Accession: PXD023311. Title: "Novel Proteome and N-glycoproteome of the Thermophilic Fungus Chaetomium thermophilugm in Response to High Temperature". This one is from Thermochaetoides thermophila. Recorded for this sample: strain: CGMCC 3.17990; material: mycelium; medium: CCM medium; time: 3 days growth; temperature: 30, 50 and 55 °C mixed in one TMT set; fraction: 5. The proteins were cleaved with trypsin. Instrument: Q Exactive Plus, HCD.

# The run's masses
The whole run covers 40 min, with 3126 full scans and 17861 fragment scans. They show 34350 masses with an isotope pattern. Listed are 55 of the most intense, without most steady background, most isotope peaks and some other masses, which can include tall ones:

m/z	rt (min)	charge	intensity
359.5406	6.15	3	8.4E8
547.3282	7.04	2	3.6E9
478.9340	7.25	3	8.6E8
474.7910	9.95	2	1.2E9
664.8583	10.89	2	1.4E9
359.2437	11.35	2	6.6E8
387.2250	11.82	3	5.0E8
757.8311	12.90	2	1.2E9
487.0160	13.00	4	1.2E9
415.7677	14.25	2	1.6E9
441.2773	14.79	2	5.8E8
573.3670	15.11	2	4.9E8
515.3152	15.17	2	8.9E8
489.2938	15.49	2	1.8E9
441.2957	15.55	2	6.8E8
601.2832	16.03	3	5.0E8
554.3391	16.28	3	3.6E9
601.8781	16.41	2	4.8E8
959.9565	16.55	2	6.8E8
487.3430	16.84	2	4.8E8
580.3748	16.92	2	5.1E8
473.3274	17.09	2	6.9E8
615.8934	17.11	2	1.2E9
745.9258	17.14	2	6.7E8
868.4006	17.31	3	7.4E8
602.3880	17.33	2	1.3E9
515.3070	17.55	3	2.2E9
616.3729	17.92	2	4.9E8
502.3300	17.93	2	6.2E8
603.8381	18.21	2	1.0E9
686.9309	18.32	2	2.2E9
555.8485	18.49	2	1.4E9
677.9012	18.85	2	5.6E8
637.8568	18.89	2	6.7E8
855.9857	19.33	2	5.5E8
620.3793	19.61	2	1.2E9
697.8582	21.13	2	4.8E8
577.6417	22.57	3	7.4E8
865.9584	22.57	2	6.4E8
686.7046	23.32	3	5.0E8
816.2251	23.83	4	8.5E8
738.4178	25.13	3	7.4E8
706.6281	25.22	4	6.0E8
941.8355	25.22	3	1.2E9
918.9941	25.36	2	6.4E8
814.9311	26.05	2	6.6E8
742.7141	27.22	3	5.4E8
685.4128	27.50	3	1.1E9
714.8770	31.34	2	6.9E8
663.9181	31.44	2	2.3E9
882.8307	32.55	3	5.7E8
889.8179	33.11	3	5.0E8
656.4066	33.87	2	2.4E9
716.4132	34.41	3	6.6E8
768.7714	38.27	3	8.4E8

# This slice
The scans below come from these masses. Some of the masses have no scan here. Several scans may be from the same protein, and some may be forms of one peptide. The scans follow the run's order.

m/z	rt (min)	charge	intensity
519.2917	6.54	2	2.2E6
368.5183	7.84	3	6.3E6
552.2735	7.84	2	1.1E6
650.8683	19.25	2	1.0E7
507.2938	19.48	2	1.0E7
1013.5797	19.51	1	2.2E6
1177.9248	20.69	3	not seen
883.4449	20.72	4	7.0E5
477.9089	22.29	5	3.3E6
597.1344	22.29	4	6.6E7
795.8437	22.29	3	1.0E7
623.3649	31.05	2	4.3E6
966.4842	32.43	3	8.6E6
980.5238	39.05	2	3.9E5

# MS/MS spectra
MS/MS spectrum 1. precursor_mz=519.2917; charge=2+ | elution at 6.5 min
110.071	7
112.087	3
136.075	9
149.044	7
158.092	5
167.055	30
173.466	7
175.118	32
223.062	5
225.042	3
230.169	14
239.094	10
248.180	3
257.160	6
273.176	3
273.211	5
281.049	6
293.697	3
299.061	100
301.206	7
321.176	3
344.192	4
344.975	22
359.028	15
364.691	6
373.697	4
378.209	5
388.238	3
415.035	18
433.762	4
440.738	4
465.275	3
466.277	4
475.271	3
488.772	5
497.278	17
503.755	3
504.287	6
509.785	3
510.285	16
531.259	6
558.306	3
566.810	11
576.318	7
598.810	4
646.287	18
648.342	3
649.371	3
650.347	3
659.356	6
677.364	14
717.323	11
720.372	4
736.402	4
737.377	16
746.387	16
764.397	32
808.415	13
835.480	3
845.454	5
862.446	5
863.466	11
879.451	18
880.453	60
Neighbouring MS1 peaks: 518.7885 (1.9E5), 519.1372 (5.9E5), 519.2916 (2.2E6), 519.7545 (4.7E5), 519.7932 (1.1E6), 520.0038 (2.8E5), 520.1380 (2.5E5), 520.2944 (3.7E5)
Assigned peaks: 175.12 y1 +R, 650.35 y6, 737.38 y7 +S, 301.21 b1 +(tmt)-A, 388.24 b2 +S, 475.27 b3 +S, 576.32 b4 +T, 677.36 b5 +T, 764.40 b6 +S, 863.47 b7 +V, 158.09 y1-NH3, 257.16 y2-NH3, 344.19 y3-NH3, 558.31 b4-H2O, 659.36 b5-H2O, 746.39 b6-H2O, 845.45 b7-H2O, 273.21 a1, 649.37 a5, 736.40 a6, 510.29 precursor-H2O^2, 112.09 immonium R-NH3, 230.17 whole tag
Possible peptides:
  (tmt)-ASSTTSVR (99%)

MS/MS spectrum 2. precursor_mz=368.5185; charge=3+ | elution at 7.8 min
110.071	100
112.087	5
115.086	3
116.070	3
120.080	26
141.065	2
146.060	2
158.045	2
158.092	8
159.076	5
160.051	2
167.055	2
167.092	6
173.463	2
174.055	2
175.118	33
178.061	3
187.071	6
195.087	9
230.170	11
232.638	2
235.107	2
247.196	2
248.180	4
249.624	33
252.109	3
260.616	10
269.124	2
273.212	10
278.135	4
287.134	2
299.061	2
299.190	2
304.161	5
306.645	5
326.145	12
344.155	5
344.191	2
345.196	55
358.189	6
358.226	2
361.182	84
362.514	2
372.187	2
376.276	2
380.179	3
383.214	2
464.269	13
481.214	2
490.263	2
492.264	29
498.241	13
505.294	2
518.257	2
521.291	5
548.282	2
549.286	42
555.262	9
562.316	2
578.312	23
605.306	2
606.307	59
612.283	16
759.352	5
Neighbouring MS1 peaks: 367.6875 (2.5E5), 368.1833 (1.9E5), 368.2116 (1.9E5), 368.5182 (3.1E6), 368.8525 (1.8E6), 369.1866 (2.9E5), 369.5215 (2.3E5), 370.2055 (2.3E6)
Assigned peaks: 175.12 y1 +R, 304.16 y2 +E, 361.18 y3 +G, 498.24 y4 +H, 249.62 y4^2, 555.26 y5 +G, 278.14 y5^2, 612.28 y6 +G, 306.65 y6^2, 759.35 y7 +F, 380.18 y7^2, 345.20 b1 +(tmt)-D, 492.26 b2 +F, 549.29 b3 +G, 606.31 b4 +G, 372.19 b5^2 +H, 158.09 y1-NH3, 287.13 y2-NH3, 344.16 y3-NH3, 481.21 y4-NH3, 464.27 a2, 521.29 a3, 578.31 a4, 362.51 precursor-H2O^3, 159.08 internal GE-CO, 167.09 internal GH-CO, 187.07 internal GE, 195.09 internal GH, 252.11 internal GGH, 110.07 immonium H, 112.09 immonium R-NH3, 120.08 immonium F, 230.17 whole tag
Possible peptides:
  (tmt)-DFGGHGER (99%)

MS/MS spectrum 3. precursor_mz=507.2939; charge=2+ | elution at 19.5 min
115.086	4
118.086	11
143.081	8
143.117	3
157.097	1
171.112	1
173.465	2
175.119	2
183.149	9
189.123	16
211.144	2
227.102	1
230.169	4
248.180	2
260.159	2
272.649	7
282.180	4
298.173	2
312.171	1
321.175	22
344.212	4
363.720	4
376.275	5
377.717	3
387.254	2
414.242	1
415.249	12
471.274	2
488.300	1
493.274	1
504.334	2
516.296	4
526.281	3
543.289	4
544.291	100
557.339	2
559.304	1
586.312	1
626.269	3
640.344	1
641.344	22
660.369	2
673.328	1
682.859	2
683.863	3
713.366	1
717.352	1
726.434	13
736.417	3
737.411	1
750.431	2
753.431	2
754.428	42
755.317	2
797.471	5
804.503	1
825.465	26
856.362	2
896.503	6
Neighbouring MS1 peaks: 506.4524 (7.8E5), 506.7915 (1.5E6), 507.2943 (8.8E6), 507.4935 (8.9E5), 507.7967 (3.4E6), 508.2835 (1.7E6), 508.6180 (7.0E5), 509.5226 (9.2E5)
Assigned peaks: 118.09 y1 +V, 189.12 y2 +A, 260.16 y3 +A, 344.21 b1 +(tmt)-N, 415.25 b2 +A, 544.29 b3 +E, 641.34 b4 +P, 754.43 b5 +I, 825.47 b6 +A, 896.50 b7 +A, 171.11 y2-H2O, 526.28 b3-H2O, 736.42 b5-H2O, 387.25 a2, 516.30 a3, 726.43 a5, 797.47 a6, 115.09 internal AA-CO, 143.08 internal AA, 183.15 internal PI-CO, 211.14 internal PI, 227.10 internal EP, 282.18 internal PIA, 230.17 whole tag
Possible peptides:
  (tmt)-NAEPIAAV (99%)

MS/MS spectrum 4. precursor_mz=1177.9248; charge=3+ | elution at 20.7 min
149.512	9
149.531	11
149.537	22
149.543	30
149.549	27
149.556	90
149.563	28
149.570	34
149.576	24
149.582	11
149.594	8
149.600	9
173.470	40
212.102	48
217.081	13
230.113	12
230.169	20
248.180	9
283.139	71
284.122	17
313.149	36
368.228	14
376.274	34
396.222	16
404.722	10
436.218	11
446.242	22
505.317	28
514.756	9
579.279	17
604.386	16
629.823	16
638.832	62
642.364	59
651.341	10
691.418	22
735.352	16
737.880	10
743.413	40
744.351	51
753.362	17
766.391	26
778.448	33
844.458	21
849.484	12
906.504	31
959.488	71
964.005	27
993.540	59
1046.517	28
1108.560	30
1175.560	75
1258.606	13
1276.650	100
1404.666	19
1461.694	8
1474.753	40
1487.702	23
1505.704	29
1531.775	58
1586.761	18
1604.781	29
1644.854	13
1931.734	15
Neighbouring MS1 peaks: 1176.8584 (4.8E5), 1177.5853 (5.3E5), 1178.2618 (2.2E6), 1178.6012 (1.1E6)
Assigned peaks: 376.27 y1 +K(tmt), 505.32 y2 +E, 604.39 y3 +V, 691.42 y4 +S, 778.45 y5 +S, 849.48 y6 +A, 906.50 y7 +G, 993.54 y8 +S, 1108.56 y9 +D, 1276.65 y11 +PA, 638.83 y11^2, 1474.75 y13 +PT, 737.88 y13^2, 1531.78 y14 +G, 766.39 y14^2, 1644.85 y15 +L, 964.01 y18^2 +PNA, 446.24 b2 +(tmt)-DT, 642.36 b4 +PV, 743.41 b5 +T, 844.46 b6 +T, 959.49 b7 +D, 1046.52 b8 +S, 1175.56 b9 +E, 1404.67 b11 +TQ, 1505.70 b12 +T, 1604.78 b13 +V, 629.82 y11-H2O^2, 1258.61 b10-H2O, 1487.70 b12-H2O, 1586.76 b13-H2O, 212.10 internal PN, 217.08 internal TD, 230.11 internal TQ, 283.14 internal PNA, 284.12 internal PAD, 396.22 internal PNAL, 230.17 whole tag
Possible peptides:
  (tmt)-DTPVTTDSETQTVPNALGPTPADSGASSVEK(tmt) via the M+1 peak (90%)
  (tmt)-DTPVTTDSETQTVPN(deam)ALGPTPADSGASSVEK(tmt) (5%)
Deamidation and a 13C precursor both add about 1 Da.

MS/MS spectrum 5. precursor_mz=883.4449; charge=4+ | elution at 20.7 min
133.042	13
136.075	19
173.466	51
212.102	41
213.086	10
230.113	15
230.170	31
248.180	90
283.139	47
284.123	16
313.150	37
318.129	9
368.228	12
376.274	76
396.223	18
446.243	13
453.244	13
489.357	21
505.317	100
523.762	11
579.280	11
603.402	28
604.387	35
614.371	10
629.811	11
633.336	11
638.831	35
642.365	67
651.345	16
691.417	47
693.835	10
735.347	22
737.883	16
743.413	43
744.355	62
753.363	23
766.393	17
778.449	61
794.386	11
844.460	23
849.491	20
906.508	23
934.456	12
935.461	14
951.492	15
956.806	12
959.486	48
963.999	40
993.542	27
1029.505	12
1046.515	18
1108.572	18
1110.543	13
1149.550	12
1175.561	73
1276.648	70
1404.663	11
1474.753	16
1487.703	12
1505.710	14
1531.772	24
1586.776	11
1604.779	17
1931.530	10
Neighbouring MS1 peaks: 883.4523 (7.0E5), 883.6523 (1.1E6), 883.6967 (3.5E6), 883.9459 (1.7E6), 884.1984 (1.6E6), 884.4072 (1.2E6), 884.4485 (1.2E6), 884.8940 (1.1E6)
Assigned peaks: 376.27 y1 +K(tmt), 505.32 y2 +E, 604.39 y3 +V, 691.42 y4 +S, 778.45 y5 +S, 849.49 y6 +A, 906.51 y7 +G, 993.54 y8 +S, 1108.57 y9 +D, 1276.65 y11 +PA, 638.83 y11^2, 1474.75 y13 +PT, 737.88 y13^2, 1531.77 y14 +G, 766.39 y14^2, 964.00 y18^2, 446.24 b2 +(tmt)-DT, 642.37 b4 +PV, 743.41 b5 +T, 844.46 b6 +T, 959.49 b7 +D, 1046.52 b8 +S, 1175.56 b9 +E, 1404.66 b11 +TQ, 1505.71 b12 +T, 1604.78 b13 +V, 1487.70 b12-H2O, 1586.78 b13-H2O, 614.37 a4, 212.10 internal PN, 230.11 internal TQ, 283.14 internal PNA, 284.12 internal PAD, 318.13 internal TTD, 396.22 internal PNAL, 453.24 internal PNALG, 230.17 whole tag
Possible peptides:
  (tmt)-DTPVTTDSETQTVPNALGPTPADSGASSVEK(tmt) (99%)

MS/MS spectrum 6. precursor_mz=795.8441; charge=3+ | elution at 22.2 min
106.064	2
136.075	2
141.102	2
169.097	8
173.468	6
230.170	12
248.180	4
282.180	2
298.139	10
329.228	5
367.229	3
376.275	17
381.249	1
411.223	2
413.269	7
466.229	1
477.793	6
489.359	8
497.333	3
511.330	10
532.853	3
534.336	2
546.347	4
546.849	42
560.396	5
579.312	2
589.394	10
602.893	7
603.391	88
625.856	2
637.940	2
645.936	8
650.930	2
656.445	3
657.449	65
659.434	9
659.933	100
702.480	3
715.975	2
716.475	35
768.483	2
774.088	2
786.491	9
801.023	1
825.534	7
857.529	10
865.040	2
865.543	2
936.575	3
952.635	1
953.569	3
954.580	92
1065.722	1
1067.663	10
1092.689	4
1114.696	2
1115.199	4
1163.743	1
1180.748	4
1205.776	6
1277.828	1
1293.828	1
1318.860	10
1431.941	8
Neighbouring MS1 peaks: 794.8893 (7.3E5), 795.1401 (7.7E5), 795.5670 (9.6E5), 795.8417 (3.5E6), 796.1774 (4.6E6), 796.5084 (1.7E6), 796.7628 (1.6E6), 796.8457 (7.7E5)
Assigned peaks: 376.28 y1 +K(tmt), 489.36 y2 +L, 560.40 y3 +A, 657.45 y4 +P, 329.23 y4^2, 786.49 y5 +E, 857.53 y6 +A, 954.58 y7 +P, 477.79 y7^2, 1067.66 y8 +I, 534.34 y8^2, 1180.75 y9 +I, 1293.83 y10 +I, 367.23 b1 +(tmt)-H, 825.53 b3 +TK(tmt), 413.27 b3^2, 511.33 b5^2 +PV, 1092.69 b6 +A, 546.85 b6^2, 1205.78 b7 +I, 603.39 b7^2, 1318.86 b8 +I, 659.93 b8^2, 1431.94 b9 +I, 716.48 b9^2, 865.04 b12^2 +PAE, 768.48 y5-H2O, 936.58 y7-H2O, 650.93 b8-H2O^2, 141.10 internal PA-CO, 169.10 internal PA, 282.18 internal IPA, 298.14 internal PAE, 381.25 internal PVAI, 411.22 internal IPAE, 466.23 internal PAEPA, 579.31 internal PAEPAL, 230.17 whole tag, 865.54 b12^2 isotope
Possible peptides:
  (tmt)-HTK(tmt)PVAIIIPAEPALK(tmt) (99%)

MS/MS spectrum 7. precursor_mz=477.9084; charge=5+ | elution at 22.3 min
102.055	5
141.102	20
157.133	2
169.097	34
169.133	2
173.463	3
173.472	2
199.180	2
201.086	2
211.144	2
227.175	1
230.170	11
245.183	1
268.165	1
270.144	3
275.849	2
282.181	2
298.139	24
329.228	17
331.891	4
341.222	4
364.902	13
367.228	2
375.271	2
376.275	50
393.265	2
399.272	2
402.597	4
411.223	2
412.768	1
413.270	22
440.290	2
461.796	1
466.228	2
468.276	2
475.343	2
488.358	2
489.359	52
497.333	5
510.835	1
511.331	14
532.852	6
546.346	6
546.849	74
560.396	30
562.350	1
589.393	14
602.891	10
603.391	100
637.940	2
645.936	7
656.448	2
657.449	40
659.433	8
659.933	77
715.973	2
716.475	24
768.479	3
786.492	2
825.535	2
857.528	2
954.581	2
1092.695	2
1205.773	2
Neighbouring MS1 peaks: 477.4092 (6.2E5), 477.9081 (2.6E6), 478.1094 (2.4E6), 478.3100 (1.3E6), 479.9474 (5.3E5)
The same neutral mass as scan 6, in a different charge state and at about the same time. Recurring here: scan 6's y1, y2, y3, y4, y4^2, y5, y6 and y7.
Assigned peaks: 376.28 y1 +K(tmt), 489.36 y2 +L, 245.18 y2^2, 560.40 y3 +A, 657.45 y4 +P, 329.23 y4^2, 786.49 y5 +E, 857.53 y6 +A, 954.58 y7 +P, 367.23 b1 +(tmt)-H, 468.28 b2 +T, 825.54 b3 +K(tmt), 413.27 b3^2, 275.85 b3^3, 461.80 b4^2 +P, 511.33 b5^2 +V, 341.22 b5^3, 1092.70 b6 +A, 546.85 b6^2, 364.90 b6^3, 1205.77 b7 +I, 603.39 b7^2, 402.60 b7^3, 659.93 b8^2 +I, 440.29 b8^3, 716.48 b9^2 +I, 768.48 y5-H2O, 141.10 internal PA-CO, 169.10 internal PA, 199.18 internal II-CO, 201.09 internal AE, 211.14 internal IP, 227.18 internal II, 268.17 internal PVA, 282.18 internal IPA, 298.14 internal PAE, 411.22 internal IPAE, 466.23 internal PAEPA, 102.06 immonium E, 230.17 whole tag
Possible peptides:
  (tmt)-HTK(tmt)PVAIIIPAEPALK(tmt) (99%)

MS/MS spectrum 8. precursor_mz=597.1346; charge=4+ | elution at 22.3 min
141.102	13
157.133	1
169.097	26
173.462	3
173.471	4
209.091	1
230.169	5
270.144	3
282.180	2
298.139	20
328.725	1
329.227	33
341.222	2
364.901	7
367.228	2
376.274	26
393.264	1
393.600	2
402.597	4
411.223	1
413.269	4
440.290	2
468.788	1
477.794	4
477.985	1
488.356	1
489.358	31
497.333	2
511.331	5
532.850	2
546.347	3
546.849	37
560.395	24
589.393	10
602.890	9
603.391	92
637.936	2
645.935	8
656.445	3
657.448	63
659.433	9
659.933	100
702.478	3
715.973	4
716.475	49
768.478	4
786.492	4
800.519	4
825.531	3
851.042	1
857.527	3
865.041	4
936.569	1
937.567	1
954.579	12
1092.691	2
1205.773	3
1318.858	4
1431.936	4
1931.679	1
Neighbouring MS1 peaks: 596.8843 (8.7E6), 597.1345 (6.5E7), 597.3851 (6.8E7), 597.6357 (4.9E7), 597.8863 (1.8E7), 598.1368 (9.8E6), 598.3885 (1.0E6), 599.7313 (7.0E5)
The same neutral mass as scan 6, in a different charge state and at about the same time. The peaks in common include that scan's y2, y3, y4, y4^2, y5, y6, y7 and y7^2.
Assigned peaks: 376.27 y1 +K(tmt), 489.36 y2 +L, 560.40 y3 +A, 657.45 y4 +P, 329.23 y4^2, 786.49 y5 +E, 857.53 y6 +A, 954.58 y7 +P, 477.79 y7^2, 367.23 b1 +(tmt)-H, 825.53 b3 +TK(tmt), 413.27 b3^2, 511.33 b5^2 +PV, 341.22 b5^3, 1092.69 b6 +A, 546.85 b6^2, 364.90 b6^3, 1205.77 b7 +I, 603.39 b7^2, 402.60 b7^3, 1318.86 b8 +I, 659.93 b8^2, 440.29 b8^3, 1431.94 b9 +I, 716.48 b9^2, 477.99 b9^3, 800.52 b11^2 +PA, 865.04 b12^2 +E, 768.48 y5-H2O, 936.57 y7-H2O, 468.79 y7-H2O^2, 141.10 internal PA-CO, 169.10 internal PA, 282.18 internal IPA, 298.14 internal PAE, 411.22 internal IPAE, 230.17 whole tag, 937.57 y7-H2O isotope
Possible peptides:
  (tmt)-HTK(tmt)PVAIIIPAEPALK(tmt) (99%)

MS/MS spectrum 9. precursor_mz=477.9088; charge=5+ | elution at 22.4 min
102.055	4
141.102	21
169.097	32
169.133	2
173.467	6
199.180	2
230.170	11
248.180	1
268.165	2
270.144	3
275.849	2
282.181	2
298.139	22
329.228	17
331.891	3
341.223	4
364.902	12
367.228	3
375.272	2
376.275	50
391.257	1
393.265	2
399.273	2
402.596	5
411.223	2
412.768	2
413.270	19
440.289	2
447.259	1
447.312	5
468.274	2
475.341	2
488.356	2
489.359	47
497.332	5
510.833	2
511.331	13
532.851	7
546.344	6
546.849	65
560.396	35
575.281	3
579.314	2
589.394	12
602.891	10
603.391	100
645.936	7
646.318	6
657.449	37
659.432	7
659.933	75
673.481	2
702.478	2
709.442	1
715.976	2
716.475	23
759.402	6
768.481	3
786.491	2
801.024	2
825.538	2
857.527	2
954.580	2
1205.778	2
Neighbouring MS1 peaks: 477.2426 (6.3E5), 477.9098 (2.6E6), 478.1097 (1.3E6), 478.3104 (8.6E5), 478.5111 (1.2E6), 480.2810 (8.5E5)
The same neutral mass as scan 8, at another charge and at about the same time. Recurring here: scan 8's y1, y2, y3, y4, y4^2, y5, y6 and y7.
Assigned peaks: 376.28 y1 +K(tmt), 489.36 y2 +L, 560.40 y3 +A, 657.45 y4 +P, 329.23 y4^2, 786.49 y5 +E, 857.53 y6 +A, 954.58 y7 +P, 367.23 b1 +(tmt)-H, 468.27 b2 +T, 825.54 b3 +K(tmt), 413.27 b3^2, 275.85 b3^3, 511.33 b5^2 +PV, 341.22 b5^3, 546.85 b6^2 +A, 364.90 b6^3, 1205.78 b7 +I, 603.39 b7^2, 402.60 b7^3, 659.93 b8^2 +I, 440.29 b8^3, 716.48 b9^2 +I, 768.48 y5-H2O, 141.10 internal PA-CO, 169.10 internal PA, 268.17 internal PVA, 282.18 internal IPA, 298.14 internal PAE, 411.22 internal IPAE, 579.31 internal PAEPAL, 102.06 immonium E, 230.17 whole tag
Possible peptides:
  (tmt)-HTK(tmt)PVAIIIPAEPALK(tmt) (99%)

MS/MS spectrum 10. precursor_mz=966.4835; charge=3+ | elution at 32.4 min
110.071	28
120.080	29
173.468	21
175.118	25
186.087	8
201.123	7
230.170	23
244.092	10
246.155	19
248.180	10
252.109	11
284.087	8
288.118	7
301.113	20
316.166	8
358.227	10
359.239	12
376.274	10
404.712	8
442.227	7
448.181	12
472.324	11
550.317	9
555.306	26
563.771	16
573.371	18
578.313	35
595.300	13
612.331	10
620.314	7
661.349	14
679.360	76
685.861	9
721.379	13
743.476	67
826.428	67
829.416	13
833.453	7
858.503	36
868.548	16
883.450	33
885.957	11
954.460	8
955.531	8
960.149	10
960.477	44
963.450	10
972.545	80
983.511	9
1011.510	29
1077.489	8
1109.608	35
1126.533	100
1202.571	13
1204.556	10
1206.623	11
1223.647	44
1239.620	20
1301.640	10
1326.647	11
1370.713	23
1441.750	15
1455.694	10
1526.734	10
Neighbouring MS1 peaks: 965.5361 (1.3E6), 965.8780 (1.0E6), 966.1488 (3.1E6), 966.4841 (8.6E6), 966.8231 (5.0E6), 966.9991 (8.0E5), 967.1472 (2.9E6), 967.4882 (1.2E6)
Assigned peaks: 175.12 y1 +R, 246.16 y2 +A, 359.24 y3 +I, 472.32 y4 +L, 573.37 y5 +T, 743.48 y7 +GL, 858.50 y8 +N(deam), 972.55 y9 +N, 1109.61 y10 +H, 555.31 y10^2, 1223.65 y11 +N, 612.33 y11^2, 1370.71 y12 +F, 685.86 y12^2, 1441.75 y13 +A, 721.38 y13^2, 829.42 y15^2 +SE, 885.96 y16^2 +I, 358.23 b2 +(tmt)-GA, 578.31 b4 +GY, 679.36 b5 +T, 826.43 b6 +F, 883.45 b7 +G, 1011.51 b8 +Q, 1126.53 b9 +D, 1239.62 b10 +I, 1326.65 b11 +S, 1455.69 b12 +E, 1526.73 b13 +A, 1077.49 b18^2, 1206.62 y11-NH3, 661.35 b5-H2O, 1204.56 b21-NH3^2, 550.32 a4, 983.51 a8, 960.15 precursor-H2O^3, 960.48 precursor-NH3^3, 186.09 internal GQ, 201.12 internal IS, 244.09 internal QD, 252.11 internal NH, 288.12 internal SEA, 301.11 internal GQD, 448.18 internal FGQD, 110.07 immonium H, 120.08 immonium F, 230.17 whole tag
Possible peptides:
  (tmt)-GAGYTFGQDISEAFNHNN(deam)GLTLIAR via the M+1 peak (90%)

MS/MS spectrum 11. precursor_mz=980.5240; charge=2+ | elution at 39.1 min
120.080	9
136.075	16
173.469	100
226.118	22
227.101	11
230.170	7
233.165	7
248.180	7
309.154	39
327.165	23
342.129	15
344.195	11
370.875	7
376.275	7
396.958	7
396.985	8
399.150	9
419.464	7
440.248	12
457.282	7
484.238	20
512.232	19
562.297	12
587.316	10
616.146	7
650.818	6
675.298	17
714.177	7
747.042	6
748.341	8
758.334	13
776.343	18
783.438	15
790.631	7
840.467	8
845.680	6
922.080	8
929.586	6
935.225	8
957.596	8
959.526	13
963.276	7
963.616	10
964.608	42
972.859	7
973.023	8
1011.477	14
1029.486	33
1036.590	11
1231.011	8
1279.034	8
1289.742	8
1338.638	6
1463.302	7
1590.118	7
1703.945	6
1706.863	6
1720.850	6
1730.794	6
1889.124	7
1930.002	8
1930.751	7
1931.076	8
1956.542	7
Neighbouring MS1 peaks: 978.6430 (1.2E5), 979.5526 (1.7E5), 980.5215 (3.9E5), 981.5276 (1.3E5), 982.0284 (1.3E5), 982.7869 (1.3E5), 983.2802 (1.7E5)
Assigned peaks: nothing assigned
Possible peptides: no peptide assigned

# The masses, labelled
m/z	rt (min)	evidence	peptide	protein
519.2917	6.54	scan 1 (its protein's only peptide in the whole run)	(tmt)-ASSTTSVR	Methyltransferase-like protein (G0RZV9) (rests on one peptide)
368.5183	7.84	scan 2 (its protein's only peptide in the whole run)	(tmt)-DFGGHGER	Putative RNA-binding protein (G0S271) (rests on one peptide)
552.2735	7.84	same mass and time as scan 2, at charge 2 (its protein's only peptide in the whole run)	(tmt)-DFGGHGER	Putative RNA-binding protein (G0S271) (rests on one peptide)
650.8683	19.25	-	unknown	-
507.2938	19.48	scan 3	(tmt)-NAEPIAAV	Major facilitator superfamily (MFS) profile domain-containing protein (G0SA36)
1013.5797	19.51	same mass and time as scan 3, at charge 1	(tmt)-NAEPIAAV	Major facilitator superfamily (MFS) profile domain-containing protein (G0SA36)
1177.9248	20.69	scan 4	(tmt)-DTPVTTDSETQTVPNALGPTPADSGASSVEK(tmt) via the M+1 peak	Major facilitator superfamily (MFS) profile domain-containing protein (G0SA36)
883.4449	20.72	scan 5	(tmt)-DTPVTTDSETQTVPNALGPTPADSGASSVEK(tmt)	Major facilitator superfamily (MFS) profile domain-containing protein (G0SA36)
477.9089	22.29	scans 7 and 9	(tmt)-HTK(tmt)PVAIIIPAEPALK(tmt)	AMP-dependent synthetase/ligase domain-containing protein (G0S3P9)
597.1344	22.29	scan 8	(tmt)-HTK(tmt)PVAIIIPAEPALK(tmt)	AMP-dependent synthetase/ligase domain-containing protein (G0S3P9)
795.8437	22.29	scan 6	(tmt)-HTK(tmt)PVAIIIPAEPALK(tmt)	AMP-dependent synthetase/ligase domain-containing protein (G0S3P9)
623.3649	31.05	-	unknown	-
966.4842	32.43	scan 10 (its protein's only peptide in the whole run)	(tmt)-GAGYTFGQDISEAFNHNN(deam)GLTLIAR via the M+1 peak	Serine/threonine-protein phosphatase (G0S6E6) (rests on one peptide)
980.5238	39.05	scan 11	unknown	-

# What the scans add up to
- Scans 3, 4 and 5: 2 peptides of Major facilitator superfamily (MFS) profile domain-containing protein (CTHT_0040870, G0SA36, Chaetomium thermophilum). These scans cover residues 8-38 and 564-571 of its 571 residues.